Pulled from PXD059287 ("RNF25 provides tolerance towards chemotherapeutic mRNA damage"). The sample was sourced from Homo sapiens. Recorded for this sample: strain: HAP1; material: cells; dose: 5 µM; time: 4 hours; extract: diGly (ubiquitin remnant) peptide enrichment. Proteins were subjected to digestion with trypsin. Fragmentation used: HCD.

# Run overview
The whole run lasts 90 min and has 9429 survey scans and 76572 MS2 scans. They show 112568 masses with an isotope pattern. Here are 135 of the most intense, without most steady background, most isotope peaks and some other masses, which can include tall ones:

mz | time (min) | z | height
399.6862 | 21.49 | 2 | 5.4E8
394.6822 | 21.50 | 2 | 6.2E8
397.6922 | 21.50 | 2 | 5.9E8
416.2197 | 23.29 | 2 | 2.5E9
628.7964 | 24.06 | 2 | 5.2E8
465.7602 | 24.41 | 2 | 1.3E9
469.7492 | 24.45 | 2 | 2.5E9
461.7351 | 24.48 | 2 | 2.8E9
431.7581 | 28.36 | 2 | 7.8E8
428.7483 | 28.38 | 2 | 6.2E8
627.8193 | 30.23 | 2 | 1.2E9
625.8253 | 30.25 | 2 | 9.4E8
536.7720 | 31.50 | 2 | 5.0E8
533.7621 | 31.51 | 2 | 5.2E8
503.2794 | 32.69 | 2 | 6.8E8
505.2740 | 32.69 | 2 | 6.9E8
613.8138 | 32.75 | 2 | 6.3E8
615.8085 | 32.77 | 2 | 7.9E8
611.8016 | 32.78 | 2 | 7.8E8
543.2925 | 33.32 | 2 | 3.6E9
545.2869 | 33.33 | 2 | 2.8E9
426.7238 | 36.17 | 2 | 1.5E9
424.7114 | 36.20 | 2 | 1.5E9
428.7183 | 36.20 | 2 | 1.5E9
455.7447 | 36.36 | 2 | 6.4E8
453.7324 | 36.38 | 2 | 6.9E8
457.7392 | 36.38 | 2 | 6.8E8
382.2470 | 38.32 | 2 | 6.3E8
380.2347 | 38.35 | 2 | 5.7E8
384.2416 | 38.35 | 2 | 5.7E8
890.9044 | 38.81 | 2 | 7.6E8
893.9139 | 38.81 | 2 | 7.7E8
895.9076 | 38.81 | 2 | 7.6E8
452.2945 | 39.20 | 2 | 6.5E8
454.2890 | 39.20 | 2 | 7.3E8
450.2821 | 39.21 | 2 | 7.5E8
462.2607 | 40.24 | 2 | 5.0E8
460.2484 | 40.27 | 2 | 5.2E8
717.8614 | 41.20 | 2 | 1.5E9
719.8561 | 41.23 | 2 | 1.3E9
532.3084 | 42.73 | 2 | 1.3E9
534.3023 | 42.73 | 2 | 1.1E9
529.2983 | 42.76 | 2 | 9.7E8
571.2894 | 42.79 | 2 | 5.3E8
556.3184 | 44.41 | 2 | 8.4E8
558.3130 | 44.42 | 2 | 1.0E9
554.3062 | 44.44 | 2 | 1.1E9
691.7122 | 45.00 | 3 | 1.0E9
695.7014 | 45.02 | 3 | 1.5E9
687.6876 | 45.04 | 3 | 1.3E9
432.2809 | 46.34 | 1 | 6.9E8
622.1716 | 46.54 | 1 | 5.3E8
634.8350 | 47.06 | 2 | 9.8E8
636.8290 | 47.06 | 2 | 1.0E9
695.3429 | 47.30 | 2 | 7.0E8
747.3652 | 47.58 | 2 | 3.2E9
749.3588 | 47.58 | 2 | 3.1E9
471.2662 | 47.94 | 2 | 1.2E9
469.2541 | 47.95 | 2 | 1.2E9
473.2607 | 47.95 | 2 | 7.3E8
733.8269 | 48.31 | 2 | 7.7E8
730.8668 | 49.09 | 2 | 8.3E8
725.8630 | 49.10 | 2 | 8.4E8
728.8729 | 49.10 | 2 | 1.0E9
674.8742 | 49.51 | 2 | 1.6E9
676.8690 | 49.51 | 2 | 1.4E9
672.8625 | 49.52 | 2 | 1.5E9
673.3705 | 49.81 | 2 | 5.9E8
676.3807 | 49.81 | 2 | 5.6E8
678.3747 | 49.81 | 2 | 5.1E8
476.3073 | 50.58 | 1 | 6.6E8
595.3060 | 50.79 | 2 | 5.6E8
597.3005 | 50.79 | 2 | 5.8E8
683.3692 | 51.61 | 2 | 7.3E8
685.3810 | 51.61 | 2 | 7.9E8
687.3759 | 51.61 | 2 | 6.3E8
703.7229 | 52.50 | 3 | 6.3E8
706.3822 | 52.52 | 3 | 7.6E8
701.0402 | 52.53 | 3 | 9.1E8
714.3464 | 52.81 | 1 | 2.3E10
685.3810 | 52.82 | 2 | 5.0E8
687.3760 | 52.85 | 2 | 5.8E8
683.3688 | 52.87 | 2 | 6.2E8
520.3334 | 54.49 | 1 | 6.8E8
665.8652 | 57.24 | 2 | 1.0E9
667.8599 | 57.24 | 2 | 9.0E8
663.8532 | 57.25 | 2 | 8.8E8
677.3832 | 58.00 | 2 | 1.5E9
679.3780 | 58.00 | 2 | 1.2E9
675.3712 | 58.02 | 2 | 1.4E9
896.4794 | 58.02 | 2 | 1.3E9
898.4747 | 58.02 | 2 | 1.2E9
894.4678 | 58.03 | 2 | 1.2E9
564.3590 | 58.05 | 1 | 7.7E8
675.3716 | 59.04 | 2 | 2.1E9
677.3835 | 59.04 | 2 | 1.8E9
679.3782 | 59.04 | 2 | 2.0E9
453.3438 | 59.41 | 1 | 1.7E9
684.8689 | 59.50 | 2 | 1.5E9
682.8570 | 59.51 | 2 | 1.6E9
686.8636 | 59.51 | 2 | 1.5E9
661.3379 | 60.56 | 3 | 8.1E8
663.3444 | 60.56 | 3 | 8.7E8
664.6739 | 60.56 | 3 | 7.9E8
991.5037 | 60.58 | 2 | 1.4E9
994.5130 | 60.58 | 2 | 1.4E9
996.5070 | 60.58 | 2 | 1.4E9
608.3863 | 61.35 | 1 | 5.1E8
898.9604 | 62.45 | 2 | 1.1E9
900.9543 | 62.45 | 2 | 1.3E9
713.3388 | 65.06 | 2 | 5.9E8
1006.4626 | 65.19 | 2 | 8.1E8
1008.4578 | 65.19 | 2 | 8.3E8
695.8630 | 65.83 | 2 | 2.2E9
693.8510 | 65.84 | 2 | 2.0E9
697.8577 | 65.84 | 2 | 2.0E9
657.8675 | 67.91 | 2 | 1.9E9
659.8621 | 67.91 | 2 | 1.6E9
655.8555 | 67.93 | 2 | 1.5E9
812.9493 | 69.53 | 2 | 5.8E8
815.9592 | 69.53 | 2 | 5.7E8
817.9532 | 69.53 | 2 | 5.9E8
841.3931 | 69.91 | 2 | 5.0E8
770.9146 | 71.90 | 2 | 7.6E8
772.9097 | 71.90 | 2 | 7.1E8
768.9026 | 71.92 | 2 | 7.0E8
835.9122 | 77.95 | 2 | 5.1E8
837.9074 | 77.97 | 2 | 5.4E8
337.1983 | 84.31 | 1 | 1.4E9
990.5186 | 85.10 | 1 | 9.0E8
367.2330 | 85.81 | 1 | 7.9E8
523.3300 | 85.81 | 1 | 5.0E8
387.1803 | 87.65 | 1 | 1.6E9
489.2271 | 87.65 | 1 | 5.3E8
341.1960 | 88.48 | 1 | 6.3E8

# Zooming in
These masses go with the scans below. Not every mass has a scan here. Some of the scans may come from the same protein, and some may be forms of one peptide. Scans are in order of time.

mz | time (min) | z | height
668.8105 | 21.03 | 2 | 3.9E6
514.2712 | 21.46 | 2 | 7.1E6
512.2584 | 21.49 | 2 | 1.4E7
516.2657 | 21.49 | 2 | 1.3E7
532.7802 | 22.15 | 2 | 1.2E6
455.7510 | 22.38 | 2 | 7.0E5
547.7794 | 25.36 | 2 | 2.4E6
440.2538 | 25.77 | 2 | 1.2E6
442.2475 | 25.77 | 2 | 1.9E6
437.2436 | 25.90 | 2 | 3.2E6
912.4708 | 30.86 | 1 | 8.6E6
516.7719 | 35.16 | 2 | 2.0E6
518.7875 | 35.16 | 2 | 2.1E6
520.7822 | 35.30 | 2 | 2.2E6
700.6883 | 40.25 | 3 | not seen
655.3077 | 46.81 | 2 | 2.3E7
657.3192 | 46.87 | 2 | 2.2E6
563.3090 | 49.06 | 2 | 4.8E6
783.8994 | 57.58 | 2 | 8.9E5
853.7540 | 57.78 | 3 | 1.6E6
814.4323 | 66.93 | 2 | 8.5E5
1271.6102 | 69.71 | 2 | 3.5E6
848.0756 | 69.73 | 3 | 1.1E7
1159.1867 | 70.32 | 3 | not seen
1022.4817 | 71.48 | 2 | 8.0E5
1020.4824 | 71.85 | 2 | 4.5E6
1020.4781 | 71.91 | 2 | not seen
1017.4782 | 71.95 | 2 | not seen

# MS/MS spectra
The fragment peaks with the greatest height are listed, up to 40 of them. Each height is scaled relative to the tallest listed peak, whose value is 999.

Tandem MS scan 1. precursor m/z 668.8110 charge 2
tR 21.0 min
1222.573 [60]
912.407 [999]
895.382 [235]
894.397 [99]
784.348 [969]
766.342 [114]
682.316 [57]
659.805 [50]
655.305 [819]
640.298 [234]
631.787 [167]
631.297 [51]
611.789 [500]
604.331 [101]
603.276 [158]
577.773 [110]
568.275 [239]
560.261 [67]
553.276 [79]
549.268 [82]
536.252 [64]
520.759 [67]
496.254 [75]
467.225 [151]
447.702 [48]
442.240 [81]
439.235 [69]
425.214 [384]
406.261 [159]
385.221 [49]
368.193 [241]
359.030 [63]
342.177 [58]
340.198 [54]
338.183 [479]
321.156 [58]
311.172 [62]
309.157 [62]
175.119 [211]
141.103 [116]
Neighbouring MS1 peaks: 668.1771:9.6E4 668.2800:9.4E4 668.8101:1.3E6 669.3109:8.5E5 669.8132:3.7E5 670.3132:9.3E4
Assignments: y1 +R 175.119, y2 +Y 338.183, y3 +E 467.225, y4 +T 568.275, y5 +S 655.305, y6 +E 784.348, y7 +Q 912.407, y8(2+) +K[GG] 577.773, b3 +[Gln->pyro-Glu]-QAK[GG] 425.214, b4 +Q 553.276, b5 +E 682.316, y2-NH3 321.156, y6-H2O 766.342, y7-H2O 894.397, y7-NH3 895.382, y7-H2O(2+) 447.702, b4-NH3 536.252, p-H2O(2+) 659.805, int AK[GG]Q 442.240
Ranked matches:
  [Gln->pyro-Glu]-QAK[GG]QESTEYR [firm]

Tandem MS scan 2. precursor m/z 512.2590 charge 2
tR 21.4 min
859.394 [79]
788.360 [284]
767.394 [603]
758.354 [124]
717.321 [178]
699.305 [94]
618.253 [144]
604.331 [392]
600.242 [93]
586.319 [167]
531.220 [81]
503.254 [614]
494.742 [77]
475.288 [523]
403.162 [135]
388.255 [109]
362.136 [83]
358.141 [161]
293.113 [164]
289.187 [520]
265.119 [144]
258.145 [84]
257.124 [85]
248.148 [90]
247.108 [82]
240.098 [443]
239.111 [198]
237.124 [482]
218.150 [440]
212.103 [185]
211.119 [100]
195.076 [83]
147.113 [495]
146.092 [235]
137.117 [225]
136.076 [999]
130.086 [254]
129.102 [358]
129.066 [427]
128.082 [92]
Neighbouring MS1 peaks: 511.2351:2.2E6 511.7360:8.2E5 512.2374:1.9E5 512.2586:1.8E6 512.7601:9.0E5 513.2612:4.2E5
Assignments: y1 +K 147.113, y2 +A 218.150, y3 +A 289.187, y4 +V 388.255, y5 +S 475.288, y6 +E 604.331, y7 +Y 767.394, b2 +QQ 257.124, y1-H2O 129.102, y1-NH3 130.086, y6-H2O 586.319, b2-H2O 239.111, b2-NH3 240.098, b3-NH3 403.162, b4-H2O 531.220, b5-H2O 618.253, b6-H2O 717.321, b7-H2O 788.360, b8-H2O 859.394, p-H2O(2+) 503.254, int SVA 258.145, int YE-CO 265.119, int YE 293.113, immonium Y 136.076
Ranked matches:
  QQYESVAAK [firm]

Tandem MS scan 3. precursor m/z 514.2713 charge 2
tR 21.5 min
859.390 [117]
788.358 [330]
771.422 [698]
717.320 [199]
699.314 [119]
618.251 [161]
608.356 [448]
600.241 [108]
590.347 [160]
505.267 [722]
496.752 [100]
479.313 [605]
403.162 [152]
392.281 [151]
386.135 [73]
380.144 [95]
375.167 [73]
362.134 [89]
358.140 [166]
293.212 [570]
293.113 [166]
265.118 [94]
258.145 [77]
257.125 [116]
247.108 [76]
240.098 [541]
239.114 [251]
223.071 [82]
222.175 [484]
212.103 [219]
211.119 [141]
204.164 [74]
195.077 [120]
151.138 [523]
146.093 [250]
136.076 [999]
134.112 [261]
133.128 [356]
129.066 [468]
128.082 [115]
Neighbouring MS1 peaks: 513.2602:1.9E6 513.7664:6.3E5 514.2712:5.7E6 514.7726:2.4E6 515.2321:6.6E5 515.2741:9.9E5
Against scan 2, the neutral mass is about 4.02 Da heavier. Recurring here: scan 2's b2. Shifted by that mass: scan 2's y1 to 151.138, y2 to 222.175, y3 to 293.212, y4 to 392.281, y5 to 479.313.
Assignments: y1 +K[Label:2H(4)] 151.138, y2 +A 222.175, y3 +A 293.212, y4 +V 392.281, y5 +S 479.313, y6 +E 608.356, y7 +Y 771.422, b2 +QQ 257.125, y1-H2O 133.128, y1-NH3 134.112, y2-H2O 204.164, y6-H2O 590.347, b2-H2O 239.114, b2-NH3 240.098, b3-NH3 403.162, b5-H2O 618.251, b6-H2O 717.320, b7-H2O 788.358, b8-H2O 859.390, p-H2O(2+) 505.267, int SVA 258.145, int YE-CO 265.118, int YE 293.113, int YES-H2O 362.134, int YES 380.144, immonium Y 136.076
Ranked matches:
  QQYESVAAK[Label:2H(4)] [firm]

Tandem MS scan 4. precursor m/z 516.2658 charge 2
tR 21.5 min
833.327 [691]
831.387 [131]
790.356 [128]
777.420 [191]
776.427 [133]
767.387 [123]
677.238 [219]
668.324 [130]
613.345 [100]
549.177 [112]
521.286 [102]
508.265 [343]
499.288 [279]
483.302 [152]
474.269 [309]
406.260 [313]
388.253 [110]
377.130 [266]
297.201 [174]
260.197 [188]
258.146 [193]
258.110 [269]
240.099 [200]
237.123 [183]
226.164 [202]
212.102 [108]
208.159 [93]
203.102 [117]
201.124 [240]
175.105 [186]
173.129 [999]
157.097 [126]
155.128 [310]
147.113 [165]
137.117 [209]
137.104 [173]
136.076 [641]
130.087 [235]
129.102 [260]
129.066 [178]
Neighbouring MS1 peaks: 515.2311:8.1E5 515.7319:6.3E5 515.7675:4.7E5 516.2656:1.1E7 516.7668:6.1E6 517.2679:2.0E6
Against scan 2, this peptide measures about 8.01 Da heavier. Moved by the same mass: that scan's y1 to 155.128, y2 to 226.164, y3 to 297.201, y5 to 483.302.
Assignments: y1 +K[Label:13C(6)15N(2)] 155.128, y2 +A 226.164, y3 +A 297.201, y5 +SV 483.302, y1-H2O 137.117, b2-NH3 240.099, immonium Y 136.076
Ranked matches:
  QQYESVAAK[Label:13C(6)15N(2)] [fair]

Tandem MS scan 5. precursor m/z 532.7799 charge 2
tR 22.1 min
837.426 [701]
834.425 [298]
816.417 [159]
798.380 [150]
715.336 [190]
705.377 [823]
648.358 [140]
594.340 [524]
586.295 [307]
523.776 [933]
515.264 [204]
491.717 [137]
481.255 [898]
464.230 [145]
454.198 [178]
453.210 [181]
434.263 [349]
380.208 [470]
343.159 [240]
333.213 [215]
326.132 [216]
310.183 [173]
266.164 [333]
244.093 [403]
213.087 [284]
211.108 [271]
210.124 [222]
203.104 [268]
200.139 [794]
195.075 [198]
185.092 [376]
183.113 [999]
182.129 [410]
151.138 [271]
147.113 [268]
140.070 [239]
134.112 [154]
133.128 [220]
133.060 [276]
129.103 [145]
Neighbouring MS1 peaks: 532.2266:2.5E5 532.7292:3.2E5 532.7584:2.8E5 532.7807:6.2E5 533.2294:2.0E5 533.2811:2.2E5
Assignments: y1 +K[Label:2H(4)] 151.138, y2 +D 266.164, y3 +N 380.208, y4 +T 481.255, y5 +L 594.340, y7 +DQ 837.426, b3 +QVD 343.159, y1-H2O 133.128, y1-NH3 134.112, y4-NH3 464.230, y6-NH3 705.377, b2-H2O 210.124, b2-NH3 211.108, b3-NH3 326.132, b4-H2O 453.210, b4-NH3 454.198, a2 200.139, p-H2O(2+) 523.776, int DQ 244.093
Ranked matches:
  QVDQLTNDK[Label:2H(4)] [firm]

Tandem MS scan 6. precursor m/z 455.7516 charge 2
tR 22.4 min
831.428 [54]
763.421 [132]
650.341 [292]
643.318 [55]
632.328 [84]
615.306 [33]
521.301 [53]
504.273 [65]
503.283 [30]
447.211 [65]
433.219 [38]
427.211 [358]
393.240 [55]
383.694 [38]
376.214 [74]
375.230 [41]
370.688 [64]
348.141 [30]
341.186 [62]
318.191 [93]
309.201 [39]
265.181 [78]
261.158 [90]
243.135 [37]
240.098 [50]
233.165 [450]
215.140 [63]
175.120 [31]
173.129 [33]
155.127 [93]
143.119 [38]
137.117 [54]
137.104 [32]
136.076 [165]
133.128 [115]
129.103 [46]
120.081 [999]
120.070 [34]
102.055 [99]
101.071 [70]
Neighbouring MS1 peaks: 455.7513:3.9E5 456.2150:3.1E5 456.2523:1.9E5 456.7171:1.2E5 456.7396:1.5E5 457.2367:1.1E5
Assignments: y2 +NK[Label:2H(4)] 265.181, y3 +Q 393.240, y4 +Q 521.301, y5 +E 650.341, y6 +L 763.421, b2 +FL 261.158, y1-H2O 133.128, y3-H2O 375.230, y3-NH3 376.214, y4-NH3 504.273, y5-H2O 632.328, a2 233.165, int LE-CO 215.140, int LE 243.135, immonium Q 101.071, immonium E 102.055, immonium F 120.081
Ranked matches:
  FLEQQNK[Label:2H(4)] [firm]

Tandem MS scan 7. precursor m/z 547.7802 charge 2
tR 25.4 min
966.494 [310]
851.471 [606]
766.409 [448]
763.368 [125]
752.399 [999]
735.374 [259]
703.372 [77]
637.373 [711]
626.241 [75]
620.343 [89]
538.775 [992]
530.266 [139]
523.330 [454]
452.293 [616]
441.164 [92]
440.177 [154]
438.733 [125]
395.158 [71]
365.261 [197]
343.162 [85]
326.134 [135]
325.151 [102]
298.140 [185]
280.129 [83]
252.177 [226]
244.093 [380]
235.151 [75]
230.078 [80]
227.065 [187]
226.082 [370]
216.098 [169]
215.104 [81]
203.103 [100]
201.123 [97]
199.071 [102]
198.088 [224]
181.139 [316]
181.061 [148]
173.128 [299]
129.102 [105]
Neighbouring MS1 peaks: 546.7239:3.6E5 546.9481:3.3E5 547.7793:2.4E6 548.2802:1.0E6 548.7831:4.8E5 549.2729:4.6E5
Assignments: y1 +R[Label:13C(6)] 181.139, y2 +A 252.177, y3 +L 365.261, y4 +S 452.293, y5 +A 523.330, y6 +N 637.373, y7 +D 752.399, y8 +V 851.471, y9 +D 966.494, b2 +QD 244.093, b3 +V 343.162, y2-NH3 235.151, y6-NH3 620.343, y7-NH3 735.374, b2-H2O 226.082, b2-NH3 227.065, b3-H2O 325.151, b3-NH3 326.134, b4-H2O 440.177, b4-NH3 441.164, b6-NH3 626.241, a2 216.098, p-H2O(2+) 538.775, int SL-CO 173.128, int SL 201.123, int DV 215.104, int DN 230.078
Ranked matches:
  QDVDNASLAR[Label:13C(6)] [firm]

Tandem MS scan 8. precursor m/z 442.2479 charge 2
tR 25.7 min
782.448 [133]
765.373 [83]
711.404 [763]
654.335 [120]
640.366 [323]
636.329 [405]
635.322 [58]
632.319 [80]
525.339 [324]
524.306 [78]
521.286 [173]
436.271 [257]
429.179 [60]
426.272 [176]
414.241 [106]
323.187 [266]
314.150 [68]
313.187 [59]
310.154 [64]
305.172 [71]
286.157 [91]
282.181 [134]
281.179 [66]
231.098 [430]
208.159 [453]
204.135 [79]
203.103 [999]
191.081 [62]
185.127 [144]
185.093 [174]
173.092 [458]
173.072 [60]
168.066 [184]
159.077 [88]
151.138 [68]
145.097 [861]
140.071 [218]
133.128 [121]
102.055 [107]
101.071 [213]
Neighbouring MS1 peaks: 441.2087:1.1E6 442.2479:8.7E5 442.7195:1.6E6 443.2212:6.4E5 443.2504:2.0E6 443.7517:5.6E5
Assignments: y1 +R[Label:13C(6)15N(4)] 185.127, y2 +Q 313.187, y3 +I 426.272, y4 +V 525.339, y5 +D 640.366, y6 +A 711.404, y7 +A 782.448, b2 +TA 173.092, a2 145.097, immonium Q 101.071
Ranked matches:
  TAADVIQR[Label:13C(6)15N(4)] [firm]

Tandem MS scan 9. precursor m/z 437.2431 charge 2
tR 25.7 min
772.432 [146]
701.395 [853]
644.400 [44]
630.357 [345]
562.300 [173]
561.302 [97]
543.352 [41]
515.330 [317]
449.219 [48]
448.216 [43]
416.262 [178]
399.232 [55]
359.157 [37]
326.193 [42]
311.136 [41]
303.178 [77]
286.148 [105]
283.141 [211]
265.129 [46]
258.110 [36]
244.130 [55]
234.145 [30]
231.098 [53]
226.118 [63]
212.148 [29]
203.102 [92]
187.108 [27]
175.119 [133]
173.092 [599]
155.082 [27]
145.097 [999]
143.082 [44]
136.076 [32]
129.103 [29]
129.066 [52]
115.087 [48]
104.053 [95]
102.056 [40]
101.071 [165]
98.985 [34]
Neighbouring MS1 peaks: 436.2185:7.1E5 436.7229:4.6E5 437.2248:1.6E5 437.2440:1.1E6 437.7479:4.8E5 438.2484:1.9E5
Relative to scan 8, this peptide measures about 10.01 Da lighter. The peaks in common include that scan's b2. Shifted by that mass: scan 8's y1 to 175.119, y2 to 303.178, y3 to 416.262, y4 to 515.330, y5 to 630.357.
Assignments: y1 +R 175.119, y2 +Q 303.178, y3 +I 416.262, y4 +V 515.330, y5 +D 630.357, y6 +A 701.395, y7 +A 772.432, b2 +TA 173.092, b3 +A 244.130, b4 +D 359.157, y2-NH3 286.148, y3-NH3 399.232, b2-H2O 155.082, b3-H2O 226.118, a2 145.097, int AA-CO 115.087, int AA 143.082, int AAD 258.110, immonium Q 101.071
Ranked matches:
  TAADVIQR [firm]

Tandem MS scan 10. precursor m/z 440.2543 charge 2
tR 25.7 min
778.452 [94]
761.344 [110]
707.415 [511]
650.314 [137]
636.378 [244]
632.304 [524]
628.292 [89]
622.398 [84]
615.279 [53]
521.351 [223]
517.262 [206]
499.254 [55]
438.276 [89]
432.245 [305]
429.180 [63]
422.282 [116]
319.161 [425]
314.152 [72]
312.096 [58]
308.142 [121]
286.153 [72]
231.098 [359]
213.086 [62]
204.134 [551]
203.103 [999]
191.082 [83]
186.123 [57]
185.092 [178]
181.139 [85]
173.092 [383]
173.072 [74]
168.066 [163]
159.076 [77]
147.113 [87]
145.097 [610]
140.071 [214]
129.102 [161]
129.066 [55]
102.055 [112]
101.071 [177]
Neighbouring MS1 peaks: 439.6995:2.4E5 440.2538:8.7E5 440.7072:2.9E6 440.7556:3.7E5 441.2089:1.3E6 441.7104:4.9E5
Relative to scan 9, this peptide measures about 6.02 Da heavier. The peaks in common include that scan's b2. Moved by the same mass: scan 9's y1 to 181.139, y3 to 422.282, y4 to 521.351, y5 to 636.378, y6 to 707.415.
Assignments: y1 +R[Label:13C(6)] 181.139, y3 +IQ 422.282, y4 +V 521.351, y5 +D 636.378, y6 +A 707.415, y7 +A 778.452, b2 +TA 173.092, a2 145.097, immonium Q 101.071
Ranked matches:
  TAADVIQR[Label:13C(6)] [firm]

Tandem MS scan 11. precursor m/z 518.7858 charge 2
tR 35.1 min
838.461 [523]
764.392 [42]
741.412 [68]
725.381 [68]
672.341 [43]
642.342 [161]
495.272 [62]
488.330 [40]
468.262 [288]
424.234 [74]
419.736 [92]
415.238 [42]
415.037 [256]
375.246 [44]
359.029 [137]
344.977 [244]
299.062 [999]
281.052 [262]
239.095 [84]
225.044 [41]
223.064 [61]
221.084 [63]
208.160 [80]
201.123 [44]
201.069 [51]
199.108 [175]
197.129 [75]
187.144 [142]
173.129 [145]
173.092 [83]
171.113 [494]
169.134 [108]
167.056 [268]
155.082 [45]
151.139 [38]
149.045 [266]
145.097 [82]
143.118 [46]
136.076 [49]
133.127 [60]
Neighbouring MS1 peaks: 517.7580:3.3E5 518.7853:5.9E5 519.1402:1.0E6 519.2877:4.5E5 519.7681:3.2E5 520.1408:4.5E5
Assignments: y1 +K[Label:2H(4)] 151.139, y2 +G 208.160, y4 +SE 424.234, y5 +A 495.272, y6 +F 642.342, y7 +V 741.412, y8 +P 838.461, y8(2+) 419.736, y9(2+) +P 468.262, b2 +TP 199.108, y1-H2O 133.127, a2 171.113, int PVFA 415.238
Ranked matches:
  TPPVFASEGK[Label:2H(4)] [firm]

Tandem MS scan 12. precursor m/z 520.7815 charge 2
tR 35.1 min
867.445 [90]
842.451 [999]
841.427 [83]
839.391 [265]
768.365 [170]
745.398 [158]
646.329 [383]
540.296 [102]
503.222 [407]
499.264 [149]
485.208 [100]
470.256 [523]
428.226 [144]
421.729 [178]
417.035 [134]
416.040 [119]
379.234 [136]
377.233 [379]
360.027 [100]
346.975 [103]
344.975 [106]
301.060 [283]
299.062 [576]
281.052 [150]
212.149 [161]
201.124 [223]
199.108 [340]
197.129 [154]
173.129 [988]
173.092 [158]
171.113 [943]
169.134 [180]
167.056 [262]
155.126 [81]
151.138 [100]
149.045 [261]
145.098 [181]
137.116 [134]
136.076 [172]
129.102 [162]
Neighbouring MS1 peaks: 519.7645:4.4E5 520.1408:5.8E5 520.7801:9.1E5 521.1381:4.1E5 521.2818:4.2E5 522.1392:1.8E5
Compared with scan 11, this peptide measures about 3.99 Da heavier. The peaks in common include scan 11's b2. Moved by the same mass: scan 11's y1 to 155.126, y2 to 212.149, y4 to 428.226, y5 to 499.264, y6 to 646.329.
Assignments: y1 +K[Label:13C(6)15N(2)] 155.126, y2 +G 212.149, y4 +SE 428.226, y5 +A 499.264, y6 +F 646.329, y7 +V 745.398, y8 +P 842.451, y8(2+) 421.729, y9(2+) +P 470.256, b2 +TP 199.108, y1-H2O 137.116, a2 171.113
Ranked matches:
  TPPVFASEGK[Label:13C(6)15N(2)] [firm]

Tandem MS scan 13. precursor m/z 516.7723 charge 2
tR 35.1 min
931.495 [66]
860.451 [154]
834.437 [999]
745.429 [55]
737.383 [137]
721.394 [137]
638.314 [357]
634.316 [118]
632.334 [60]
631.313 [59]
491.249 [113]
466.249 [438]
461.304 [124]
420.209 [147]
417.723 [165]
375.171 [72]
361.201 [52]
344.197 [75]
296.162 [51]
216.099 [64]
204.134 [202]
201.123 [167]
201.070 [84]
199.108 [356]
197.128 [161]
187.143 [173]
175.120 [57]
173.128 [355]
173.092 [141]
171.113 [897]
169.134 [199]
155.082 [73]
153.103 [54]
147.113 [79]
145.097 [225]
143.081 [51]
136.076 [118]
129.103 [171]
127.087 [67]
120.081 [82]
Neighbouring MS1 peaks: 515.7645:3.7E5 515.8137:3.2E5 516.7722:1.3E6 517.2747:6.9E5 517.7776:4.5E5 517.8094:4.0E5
Compared with scan 11, this peptide measures about 4.03 Da lighter. Recurring here: that scan's b2. Moved by the same mass: scan 11's y1 to 147.113, y2 to 204.134, y4 to 420.209, y5 to 491.249, y6 to 638.314.
Assignments: y1 +K 147.113, y2 +G 204.134, y4 +SE 420.209, y5 +A 491.249, y6 +F 638.314, y7 +V 737.383, y8 +P 834.437, y8(2+) 417.723, y9 +P 931.495, y9(2+) 466.249, b2 +TP 199.108, b3 +P 296.162, y1-H2O 129.103, a2 171.113, int PV-CO 169.134, int PV 197.128, int PVF 344.197, int PVFASE 631.313, immonium F 120.081
Ranked matches:
  TPPVFASEGK [firm]

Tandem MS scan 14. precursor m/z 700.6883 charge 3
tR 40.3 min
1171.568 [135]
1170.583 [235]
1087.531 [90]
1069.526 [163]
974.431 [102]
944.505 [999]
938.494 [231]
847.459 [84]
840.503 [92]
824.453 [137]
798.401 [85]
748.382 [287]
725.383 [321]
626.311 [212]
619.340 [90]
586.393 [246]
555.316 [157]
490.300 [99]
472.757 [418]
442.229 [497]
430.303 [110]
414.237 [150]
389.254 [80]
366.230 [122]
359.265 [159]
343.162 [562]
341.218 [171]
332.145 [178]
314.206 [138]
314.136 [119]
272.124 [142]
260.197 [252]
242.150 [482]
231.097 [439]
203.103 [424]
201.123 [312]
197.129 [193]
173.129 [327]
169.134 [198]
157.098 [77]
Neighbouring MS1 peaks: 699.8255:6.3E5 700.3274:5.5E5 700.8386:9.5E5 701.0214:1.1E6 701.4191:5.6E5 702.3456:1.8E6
Assignments: y2 +K[GG]K 389.254, y3 +T 490.300, y4 +E 619.340, y5 +E 748.382, y6 +V 847.459, y7 +P 944.505, y7(2+) 472.757, b3 +GAL 242.150, b4 +V 341.218, b8 798.401
Ranked matches:
  GALVVEDNDSGVPVEETK[GG]K [good]
  GALVVEDNDSGVPVEETKK[GG] [speculative]

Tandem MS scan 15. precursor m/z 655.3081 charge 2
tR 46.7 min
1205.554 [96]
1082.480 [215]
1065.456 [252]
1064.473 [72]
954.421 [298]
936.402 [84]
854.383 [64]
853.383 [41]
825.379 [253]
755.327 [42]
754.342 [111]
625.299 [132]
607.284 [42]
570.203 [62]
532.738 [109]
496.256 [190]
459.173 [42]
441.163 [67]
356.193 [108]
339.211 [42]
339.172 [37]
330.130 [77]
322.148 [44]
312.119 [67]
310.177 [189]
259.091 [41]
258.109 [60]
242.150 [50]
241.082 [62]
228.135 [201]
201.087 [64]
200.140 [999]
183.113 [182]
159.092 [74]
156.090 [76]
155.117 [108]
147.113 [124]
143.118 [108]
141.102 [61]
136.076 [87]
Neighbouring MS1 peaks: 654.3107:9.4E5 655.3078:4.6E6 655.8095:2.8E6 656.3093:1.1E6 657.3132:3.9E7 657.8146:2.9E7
Assignments: y1 +K 147.113, y2 +Y 310.177, y3 +W 496.256, y4 +E 625.299, y5 +E 754.342, y6 +A 825.379, y7 +E 954.421, y8 +Q 1082.480, b2 +NL 228.135, b3 +Q 356.193, y4-H2O 607.284, y8-H2O 1064.473, y8-NH3 1065.456, y8-H2O(2+) 532.738, a2 200.140, int EA 201.087, int EE-H2O 241.082, int LQ 242.150, int QE 258.109, int EE 259.091, int EAE-H2O 312.119, int EAE 330.130, int EAEE 459.173, immonium Y 136.076, immonium W 159.092
Ranked matches:
  NLQEAEEWYK [firm]

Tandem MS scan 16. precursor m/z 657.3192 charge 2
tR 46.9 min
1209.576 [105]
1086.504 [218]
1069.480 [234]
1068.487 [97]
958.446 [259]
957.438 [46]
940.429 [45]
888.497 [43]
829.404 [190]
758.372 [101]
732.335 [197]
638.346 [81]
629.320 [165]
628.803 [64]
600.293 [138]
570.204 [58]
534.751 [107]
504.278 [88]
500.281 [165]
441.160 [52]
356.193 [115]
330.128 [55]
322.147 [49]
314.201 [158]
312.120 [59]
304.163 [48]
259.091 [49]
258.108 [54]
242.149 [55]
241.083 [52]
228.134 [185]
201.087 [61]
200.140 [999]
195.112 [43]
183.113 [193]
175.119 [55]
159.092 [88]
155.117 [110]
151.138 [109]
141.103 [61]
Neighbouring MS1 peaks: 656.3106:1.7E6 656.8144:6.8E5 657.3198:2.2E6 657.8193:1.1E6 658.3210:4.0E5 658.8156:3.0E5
Relative to scan 15, this peptide measures about 4.02 Da heavier. Shared peaks include that scan's b2 and b3. Shifted by that mass: scan 15's y1 to 151.138, y2 to 314.201, y3 to 500.281, y4 to 629.320, y5 to 758.372.
Assignments: y1 +K[Label:2H(4)] 151.138, y2 +Y 314.201, y3 +W 500.281, y4 +E 629.320, y5 +E 758.372, y6 +A 829.404, y7 +E 958.446, y8 +Q 1086.504, y9(2+) +L 600.293, b2 +NL 228.134, b3 +Q 356.193, y7-H2O 940.429, y8-H2O 1068.487, y8-NH3 1069.480, y8-H2O(2+) 534.751, a2 200.140, int EA 201.087, int EE-H2O 241.083, int LQ 242.149, int QE 258.108, int EE 259.091, int EAE-H2O 312.120, int EAE 330.128, immonium W 159.092
Ranked matches:
  NLQEAEEWYK[Label:2H(4)] [firm]

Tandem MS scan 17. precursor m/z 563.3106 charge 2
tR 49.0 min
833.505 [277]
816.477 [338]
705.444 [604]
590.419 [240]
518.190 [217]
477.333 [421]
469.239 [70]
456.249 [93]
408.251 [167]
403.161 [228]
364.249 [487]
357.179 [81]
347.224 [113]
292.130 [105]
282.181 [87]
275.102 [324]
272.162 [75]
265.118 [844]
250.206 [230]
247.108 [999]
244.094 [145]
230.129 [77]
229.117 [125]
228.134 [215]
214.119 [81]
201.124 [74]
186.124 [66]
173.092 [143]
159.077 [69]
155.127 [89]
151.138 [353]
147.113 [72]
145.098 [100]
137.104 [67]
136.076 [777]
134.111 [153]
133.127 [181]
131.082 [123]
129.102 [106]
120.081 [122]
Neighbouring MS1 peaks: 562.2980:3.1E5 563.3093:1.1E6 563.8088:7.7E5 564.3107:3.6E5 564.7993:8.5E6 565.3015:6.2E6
Assignments: y1 +K[Label:2H(4)] 151.138, y2 +V 250.206, y3 +N 364.249, y4 +L 477.333, y5 +L 590.419, y6 +D 705.444, y7 +Q 833.505, y1-H2O 133.127, y1-NH3 134.111, y3-NH3 347.224, y7-NH3 816.477, y7-H2O(2+) 408.251, b2-H2O 275.102, b3-H2O 403.161, b4-H2O 518.190, a2 265.118, int NV-CO 186.124, int DL-CO 201.124, int NV 214.119, int LN 228.134, int DL 229.117, int QD 244.094, int YQ 292.130, int QDL 357.179, int DLLN 456.249, immonium Y 136.076
Ranked matches:
  EYQDLLNVK[Label:2H(4)] [firm]

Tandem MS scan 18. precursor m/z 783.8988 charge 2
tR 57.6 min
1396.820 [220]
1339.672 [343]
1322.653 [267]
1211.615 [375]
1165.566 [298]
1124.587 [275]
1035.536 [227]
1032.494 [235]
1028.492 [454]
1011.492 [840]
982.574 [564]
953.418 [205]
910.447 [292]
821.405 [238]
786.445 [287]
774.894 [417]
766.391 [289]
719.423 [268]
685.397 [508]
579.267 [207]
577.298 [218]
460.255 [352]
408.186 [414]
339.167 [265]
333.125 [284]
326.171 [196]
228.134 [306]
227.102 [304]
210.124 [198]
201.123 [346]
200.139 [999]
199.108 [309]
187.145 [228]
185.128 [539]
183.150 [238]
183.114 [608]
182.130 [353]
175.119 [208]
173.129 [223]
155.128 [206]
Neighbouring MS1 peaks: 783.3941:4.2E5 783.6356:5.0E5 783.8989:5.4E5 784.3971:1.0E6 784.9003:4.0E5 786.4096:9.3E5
Assignments: y1 +K[+8.0142] 155.128, y7 910.447, y8 +T 1011.492, y9 +L 1124.587, y10 +S 1211.615, y11 +Q 1339.672, b2 +QV 228.134, y11-NH3 1322.653, b2-H2O 210.124, b3-NH3 339.167, a2 200.139, p-H2O(2+) 774.894
Ranked matches:
  QVQSLTC[+125.0477]EVDALK[+8.0142] [good]

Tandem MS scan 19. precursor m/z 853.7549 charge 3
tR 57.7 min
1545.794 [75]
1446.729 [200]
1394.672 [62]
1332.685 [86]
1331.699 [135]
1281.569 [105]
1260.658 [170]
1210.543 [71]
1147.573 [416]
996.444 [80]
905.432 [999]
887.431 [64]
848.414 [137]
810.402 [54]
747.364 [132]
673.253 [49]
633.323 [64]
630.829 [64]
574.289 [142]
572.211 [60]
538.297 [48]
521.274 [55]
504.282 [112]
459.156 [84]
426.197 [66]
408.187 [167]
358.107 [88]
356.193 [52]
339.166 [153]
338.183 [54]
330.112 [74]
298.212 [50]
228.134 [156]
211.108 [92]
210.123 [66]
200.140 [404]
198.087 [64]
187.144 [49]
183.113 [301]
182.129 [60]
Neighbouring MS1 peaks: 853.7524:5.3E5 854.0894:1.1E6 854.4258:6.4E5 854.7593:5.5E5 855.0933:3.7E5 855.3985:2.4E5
Assignments: y4 504.282, y5 +E 633.323, y6 +N 747.364, y7 +T 848.414, y8 +G 905.432, y9 +K[+114.0429] 1147.573, y9(2+) 574.289, y10 +L 1260.658, y10(2+) 630.829, y11 +A 1331.699, y12 +D 1446.729, y13 +V 1545.794, b2 +QV 228.134, b3 +Q 356.193, y8-H2O 887.431, b2-H2O 210.123, b2-NH3 211.108, b3-H2O 338.183, b3-NH3 339.166, b4-NH3 426.197, b5-H2O 538.297, b8-H2O 996.444, b10-H2O 1210.543, b11-H2O 1281.569, b12-H2O 1394.672, a2 200.140, int TC[+125.0477] 330.112, int C[+125.0477]E 358.107, int TC[+125.0477]E 459.156
Ranked matches:
  QVQSLTC[+125.0477]EVDALK[+114.0429]GTNESLER [good]

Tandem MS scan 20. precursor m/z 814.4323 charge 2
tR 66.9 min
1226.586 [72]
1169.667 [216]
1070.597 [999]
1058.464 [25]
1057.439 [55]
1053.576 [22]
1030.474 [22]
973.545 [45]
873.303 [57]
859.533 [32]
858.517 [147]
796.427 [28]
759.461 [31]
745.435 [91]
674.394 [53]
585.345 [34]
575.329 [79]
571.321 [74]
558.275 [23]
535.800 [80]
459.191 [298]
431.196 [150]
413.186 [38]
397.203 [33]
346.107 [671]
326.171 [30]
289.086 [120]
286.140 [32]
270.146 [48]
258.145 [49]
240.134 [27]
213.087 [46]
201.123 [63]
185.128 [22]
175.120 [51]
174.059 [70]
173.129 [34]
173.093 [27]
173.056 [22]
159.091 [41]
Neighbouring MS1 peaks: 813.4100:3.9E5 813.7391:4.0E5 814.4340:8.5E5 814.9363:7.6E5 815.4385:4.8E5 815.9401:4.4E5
Assignments: y1 +R 175.120, y4 +GTK[GG] 575.329, y5 +V 674.394, y6 +A 745.435, y7 +I 858.517, y8 +D 973.545, y9 +P 1070.597, y9(2+) 535.800, y10 +V 1169.667, b1 +[Acetyl]-M 174.059, b2 +D 289.086, b3 +G 346.107, b4 +I 459.191, y9-NH3 1053.576, a4 431.196, int DG 173.056, int IA 185.128, int PD 213.087, int VGT-H2O 240.134, int VGT 258.145, int DGI 286.140, int PDI 326.171
Ranked matches:
  [Acetyl]-MDGIVPDIAVGTK[GG]R [firm]

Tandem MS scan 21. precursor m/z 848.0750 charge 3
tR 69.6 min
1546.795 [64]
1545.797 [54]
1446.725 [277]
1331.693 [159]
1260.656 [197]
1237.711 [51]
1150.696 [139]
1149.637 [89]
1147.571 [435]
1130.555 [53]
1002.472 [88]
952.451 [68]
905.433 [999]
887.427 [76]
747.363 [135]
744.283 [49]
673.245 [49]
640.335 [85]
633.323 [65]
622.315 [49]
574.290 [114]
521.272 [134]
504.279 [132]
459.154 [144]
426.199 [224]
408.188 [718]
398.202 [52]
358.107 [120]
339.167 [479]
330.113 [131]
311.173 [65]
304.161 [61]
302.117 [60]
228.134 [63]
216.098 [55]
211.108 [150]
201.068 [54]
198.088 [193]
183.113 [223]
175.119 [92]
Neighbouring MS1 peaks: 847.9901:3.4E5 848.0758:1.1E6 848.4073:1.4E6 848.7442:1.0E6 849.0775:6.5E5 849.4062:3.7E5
Against scan 19, this peptide measures about 17.04 Da lighter. Recurring here: scan 19's y6, y8, y9, y9(2+), y10, y11, y12 and y13.
Assignments: y1 +R 175.119, y2 +E 304.161, y4 +SL 504.279, y5 +E 633.323, y6 +N 747.363, y8 +GT 905.433, y9 +K[+114.0429] 1147.571, y9(2+) 574.290, y10 +L 1260.656, y11 +A 1331.693, y12 +D 1446.725, y13 +V 1545.797, y16(2+) +TC[+125.0477]E 1002.472, b2 +[-17.0265]-QV 211.108, b3 +Q 339.167, b4 +S 426.199, b6 +LT 640.335, y8-H2O 887.427, y9-NH3 1130.555, b4-H2O 408.188, b5-H2O 521.272, b6-H2O 622.315, a2 183.113, a3 311.173, a4 398.202, int QS-H2O 198.088, int QS 216.098, int VQ 228.134, int TC[+125.0477]-CO 302.117, int TC[+125.0477] 330.113, int C[+125.0477]E 358.107, int TC[+125.0477]E 459.154, y13 13C 1546.795
Ranked matches:
  [-17.0265]-QVQSLTC[+125.0477]EVDALK[+114.0429]GTNESLER [good]

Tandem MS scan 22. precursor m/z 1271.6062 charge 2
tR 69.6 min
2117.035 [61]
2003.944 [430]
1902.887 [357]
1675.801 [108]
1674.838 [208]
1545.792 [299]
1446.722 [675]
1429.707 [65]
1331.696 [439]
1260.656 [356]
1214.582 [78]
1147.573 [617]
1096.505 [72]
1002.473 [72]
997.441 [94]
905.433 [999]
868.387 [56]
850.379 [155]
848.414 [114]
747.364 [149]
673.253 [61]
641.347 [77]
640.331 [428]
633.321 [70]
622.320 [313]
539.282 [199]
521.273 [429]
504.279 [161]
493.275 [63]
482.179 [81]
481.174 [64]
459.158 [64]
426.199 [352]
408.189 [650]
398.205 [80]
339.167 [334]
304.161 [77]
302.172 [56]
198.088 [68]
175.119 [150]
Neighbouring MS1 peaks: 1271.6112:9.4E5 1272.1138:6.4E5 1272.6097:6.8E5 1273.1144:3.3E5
The same neutral mass as scan 21, at another charge and at about the same time. Shared peaks include that scan's y6, y8, y9, y10, y11, y12, y13 and y16(2+).
Assignments: y1 +R 175.119, y2 +E 304.161, y4 +SL 504.279, y5 +E 633.321, y6 +N 747.364, y7 +T 848.414, y8 +G 905.433, y9 +K[+114.0429] 1147.573, y10 +L 1260.656, y11 +A 1331.696, y12 +D 1446.722, y13 +V 1545.792, y14 +E 1674.838, y15 +C[+125.0477] 1902.887, y16 +T 2003.944, y16(2+) 1002.473, y17 +L 2117.035, b3 +[-17.0265]-QVQ 339.167, b4 +S 426.199, b5 +L 539.282, b6 +T 640.331, b7 +C[+125.0477] 868.387, b8 +E 997.441, b9 +V 1096.505, y12-NH3 1429.707, b4-H2O 408.189, b5-H2O 521.273, b6-H2O 622.320, b7-H2O 850.379, a4 398.205, int SLT 302.172, int TC[+125.0477]E 459.158
Ranked matches:
  [-17.0265]-QVQSLTC[+125.0477]EVDALK[+114.0429]GTNESLER [good]

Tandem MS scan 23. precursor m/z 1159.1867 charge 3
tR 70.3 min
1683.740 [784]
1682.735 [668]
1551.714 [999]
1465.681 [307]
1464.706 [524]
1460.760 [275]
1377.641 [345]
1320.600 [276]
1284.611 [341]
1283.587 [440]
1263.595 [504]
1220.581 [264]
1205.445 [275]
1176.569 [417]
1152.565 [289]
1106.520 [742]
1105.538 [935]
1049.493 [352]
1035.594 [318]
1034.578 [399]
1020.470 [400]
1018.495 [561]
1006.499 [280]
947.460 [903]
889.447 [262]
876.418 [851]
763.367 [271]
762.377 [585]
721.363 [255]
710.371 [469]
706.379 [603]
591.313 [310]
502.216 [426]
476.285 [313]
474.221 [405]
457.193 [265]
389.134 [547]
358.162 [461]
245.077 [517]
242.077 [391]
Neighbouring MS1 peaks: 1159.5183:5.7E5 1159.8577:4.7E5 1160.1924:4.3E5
Assignments: y3 +SK[+114.0429]K 476.285, y4 +D 591.313, y6 +GN 762.377, y7 +N 876.418, y8 +A 947.460, y9 +A 1018.495, y10 +S 1105.538, y11 +A 1176.569, y12 +S 1263.595, y13 +N 1377.641, y15 +SS 1551.714, y16 +M 1682.735, y19(2+) +PFI 1020.470, b4 389.134, b5 +L 502.216, b3-H2O 242.077, a5 474.221, int DE 245.077, int DEL 358.162, y16 13C 1683.740
Ranked matches:
  GSDELFSTC[+125.0477]VTNGPFIMSSNSASAANGNDSK[+114.0429]K [good]

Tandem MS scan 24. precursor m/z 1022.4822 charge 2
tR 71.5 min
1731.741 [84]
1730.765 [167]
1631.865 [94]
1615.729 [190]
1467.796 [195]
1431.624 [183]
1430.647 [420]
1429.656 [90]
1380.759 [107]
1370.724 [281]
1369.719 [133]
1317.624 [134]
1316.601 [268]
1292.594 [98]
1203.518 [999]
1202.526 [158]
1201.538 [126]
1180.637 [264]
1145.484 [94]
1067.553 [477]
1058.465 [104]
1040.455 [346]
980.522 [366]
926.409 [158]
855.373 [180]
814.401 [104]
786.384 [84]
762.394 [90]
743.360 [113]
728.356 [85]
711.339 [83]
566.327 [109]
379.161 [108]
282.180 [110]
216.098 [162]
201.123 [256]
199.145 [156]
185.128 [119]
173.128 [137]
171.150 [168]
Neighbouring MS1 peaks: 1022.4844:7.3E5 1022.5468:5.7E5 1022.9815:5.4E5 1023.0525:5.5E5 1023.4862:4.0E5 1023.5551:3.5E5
Assignments: y1 +R[+10.0083] 185.128, y5 855.373, y6 +A 926.409, y7 +N 1040.455, y8 +Y 1203.518, y9 +I 1316.601, y10 +N 1430.647, y12 +GQ 1615.729, y13 +D 1730.765, b2 +LS 201.123, b7 728.356, b7-NH3 711.339, a2 173.128
Ranked matches:
  LSLDGQNIYNAC[+125.0477]C[+125.0477]TLR[+10.0083] [good]

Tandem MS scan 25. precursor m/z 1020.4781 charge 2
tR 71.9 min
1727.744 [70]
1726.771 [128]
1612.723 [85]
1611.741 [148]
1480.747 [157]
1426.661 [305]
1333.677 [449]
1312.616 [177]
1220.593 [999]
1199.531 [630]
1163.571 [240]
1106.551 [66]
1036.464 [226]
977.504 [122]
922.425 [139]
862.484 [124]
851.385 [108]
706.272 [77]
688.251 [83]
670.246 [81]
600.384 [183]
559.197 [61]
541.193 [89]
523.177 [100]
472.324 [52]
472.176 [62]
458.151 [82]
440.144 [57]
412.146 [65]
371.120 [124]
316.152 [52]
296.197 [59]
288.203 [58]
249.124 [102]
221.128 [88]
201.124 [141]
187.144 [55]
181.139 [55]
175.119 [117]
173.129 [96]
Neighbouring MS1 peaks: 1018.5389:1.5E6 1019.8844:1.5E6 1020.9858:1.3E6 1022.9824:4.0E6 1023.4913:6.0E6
Relative to scan 24, this peptide measures about 4.01 Da lighter. The peaks in common include scan 24's b2. Shifted by that mass: scan 24's y5 to 851.385, y7 to 1036.464, y8 to 1199.531, y9 to 1312.616, y10 to 1426.661.
Assignments: y1 +R[+6.0201] 181.139, y5 851.385, y6 +A 922.425, y7 +N 1036.464, y8 +Y 1199.531, y9 +I 1312.616, y10 +N 1426.661, y12 +GQ 1611.741, y13 +D 1726.771, b2 +LS 201.124, b3-H2O 296.197, a2 173.129, int SLD 316.152
Ranked matches:
  LSLDGQNIYNAC[+125.0477]C[+125.0477]TLR[+6.0201] [good]

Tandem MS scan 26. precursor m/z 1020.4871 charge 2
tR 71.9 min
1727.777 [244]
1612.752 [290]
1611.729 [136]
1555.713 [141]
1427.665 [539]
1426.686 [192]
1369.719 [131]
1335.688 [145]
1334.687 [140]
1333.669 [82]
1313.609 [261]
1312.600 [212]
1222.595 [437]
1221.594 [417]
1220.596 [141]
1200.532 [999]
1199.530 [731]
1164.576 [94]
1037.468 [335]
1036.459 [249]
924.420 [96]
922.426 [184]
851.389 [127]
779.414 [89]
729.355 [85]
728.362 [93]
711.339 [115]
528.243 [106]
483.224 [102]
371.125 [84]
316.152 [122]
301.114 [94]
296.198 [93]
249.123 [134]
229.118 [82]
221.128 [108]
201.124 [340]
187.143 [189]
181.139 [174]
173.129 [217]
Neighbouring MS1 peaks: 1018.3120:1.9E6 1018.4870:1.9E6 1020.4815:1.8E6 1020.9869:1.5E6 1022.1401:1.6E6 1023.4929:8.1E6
The same precursor as scan 25 and at about the same time. The peaks in common include scan 25's b2, y1, y5, y6, y7, y8, y9 and y12.
Assignments: y1 +R[+6.0201] 181.139, y5 851.389, y6 +A 922.426, y7 +N 1036.459, y8 +Y 1199.530, y9 +I 1312.600, y12 +GQN 1611.729, b2 +LS 201.124, b7 728.362, b3-H2O 296.198, b7-NH3 711.339, a2 173.129, int DGQ 301.114, int SLD 316.152, y8 13C 1200.532, y9 13C 1313.609
Ranked matches:
  LSLDGQNIYNAC[+125.0477]C[+125.0477]TLR[+6.0201] [good]

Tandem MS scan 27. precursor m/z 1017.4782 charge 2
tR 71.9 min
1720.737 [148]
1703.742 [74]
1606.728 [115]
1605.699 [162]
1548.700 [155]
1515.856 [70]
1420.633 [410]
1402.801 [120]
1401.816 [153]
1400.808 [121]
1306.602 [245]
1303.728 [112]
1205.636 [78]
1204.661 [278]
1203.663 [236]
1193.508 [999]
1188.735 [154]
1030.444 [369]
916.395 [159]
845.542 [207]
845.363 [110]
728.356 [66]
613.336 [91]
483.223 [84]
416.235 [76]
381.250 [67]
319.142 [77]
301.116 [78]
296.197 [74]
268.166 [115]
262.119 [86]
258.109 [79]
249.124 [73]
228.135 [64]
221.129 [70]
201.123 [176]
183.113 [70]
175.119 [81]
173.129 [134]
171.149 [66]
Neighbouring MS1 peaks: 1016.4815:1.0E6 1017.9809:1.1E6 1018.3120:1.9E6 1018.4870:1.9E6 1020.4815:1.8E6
Relative to scan 25, this peptide measures about 6.00 Da lighter. Shared peaks include scan 25's b2. Moved by the same mass: that scan's y7 to 1030.444, y8 to 1193.508, y9 to 1306.602, y10 to 1420.633, y13 to 1720.737.
Assignments: y1 +R 175.119, y5 845.363, y6 +A 916.395, y7 +N 1030.444, y8 +Y 1193.508, y9 +I 1306.602, y10 +N 1420.633, y11 +Q 1548.700, y12 +G 1605.699, y13 +D 1720.737, b2 +LS 201.123, b7 728.356, b2-H2O 183.113, b3-H2O 296.197, a2 173.129, int NI 228.135, int DGQ 301.116
Ranked matches:
  LSLDGQNIYNAC[+125.0477]C[+125.0477]TLR [good]

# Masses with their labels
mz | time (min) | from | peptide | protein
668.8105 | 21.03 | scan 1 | [Gln->pyro-Glu]-QAK[GG]QESTEYR | VIM
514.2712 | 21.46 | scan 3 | QQYESVAAK[Label:2H(4)] | VIM
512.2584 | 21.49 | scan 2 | QQYESVAAK | VIM
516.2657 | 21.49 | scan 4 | QQYESVAAK[Label:13C(6)15N(2)] (uncertain) | VIM, if the peptide is right
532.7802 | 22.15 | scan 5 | QVDQLTNDK[Label:2H(4)] | VIM
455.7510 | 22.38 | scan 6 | FLEQQNK[Label:2H(4)] | VIM (or a close relative)
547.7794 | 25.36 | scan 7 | QDVDNASLAR[Label:13C(6)] | VIM
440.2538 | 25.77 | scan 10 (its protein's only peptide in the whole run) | TAADVIQR[Label:13C(6)] | LENG9 (rests on one peptide)
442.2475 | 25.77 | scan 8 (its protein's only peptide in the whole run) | TAADVIQR[Label:13C(6)15N(4)] | LENG9 (rests on one peptide)
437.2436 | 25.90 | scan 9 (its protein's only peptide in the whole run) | TAADVIQR | LENG9 (rests on one peptide)
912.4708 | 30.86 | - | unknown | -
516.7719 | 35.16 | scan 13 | TPPVFASEGK | PUS7
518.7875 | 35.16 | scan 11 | TPPVFASEGK[Label:2H(4)] | PUS7
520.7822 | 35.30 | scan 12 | TPPVFASEGK[Label:13C(6)15N(2)] | PUS7
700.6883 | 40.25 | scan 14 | GALVVEDNDSGVPVEETK[GG]K (site uncertain) | PUS7
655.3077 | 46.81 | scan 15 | NLQEAEEWYK | VIM (or a close relative)
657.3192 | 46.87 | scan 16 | NLQEAEEWYK[Label:2H(4)] | VIM (or a close relative)
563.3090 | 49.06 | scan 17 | EYQDLLNVK[Label:2H(4)] | VIM (or a close relative)
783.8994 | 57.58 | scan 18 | QVQSLTC[+125.0477]EVDALK[+8.0142] | VIM
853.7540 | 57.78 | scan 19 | QVQSLTC[+125.0477]EVDALK[+114.0429]GTNESLER | VIM
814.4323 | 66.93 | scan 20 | [Acetyl]-MDGIVPDIAVGTK[GG]R | PTBP1
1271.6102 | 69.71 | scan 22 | [-17.0265]-QVQSLTC[+125.0477]EVDALK[+114.0429]GTNESLER | VIM
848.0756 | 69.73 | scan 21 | [-17.0265]-QVQSLTC[+125.0477]EVDALK[+114.0429]GTNESLER | VIM
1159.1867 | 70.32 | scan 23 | GSDELFSTC[+125.0477]VTNGPFIMSSNSASAANGNDSK[+114.0429]K | PTBP1
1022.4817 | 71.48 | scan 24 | LSLDGQNIYNAC[+125.0477]C[+125.0477]TLR[+10.0083] | PTBP1
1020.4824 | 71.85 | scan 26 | LSLDGQNIYNAC[+125.0477]C[+125.0477]TLR[+6.0201] | PTBP1
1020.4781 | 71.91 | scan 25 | LSLDGQNIYNAC[+125.0477]C[+125.0477]TLR[+6.0201] | PTBP1
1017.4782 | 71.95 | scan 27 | LSLDGQNIYNAC[+125.0477]C[+125.0477]TLR | PTBP1

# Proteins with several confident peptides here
- Scans 1, 2, 3, 5, 6, 7, 15, 16, 17, 18, 19, 21 and 22: 9 peptides of Vimentin (VIM, P08670). These scans cover residues 123-129, 160-168, 208-217, 274-292, 311-320, 322-342 and 382-390 of its 466 residues. 3 of the peptides could also come from a close relative. Scan 4 may belong here too.
- Scans 11, 12, 13 and 14: 2 peptides of Pseudouridylate synthase 7 homolog (PUS7, Q96PZ0). These scans cover residues 14-32 and 610-619 of its 661 residues.
- Scans 20, 23, 24, 25, 26 and 27: 3 peptides of Polypyrimidine tract-binding protein 1 (PTBP1, P26599). These scans cover residues 1-46 and 239-254 of its 557 residues.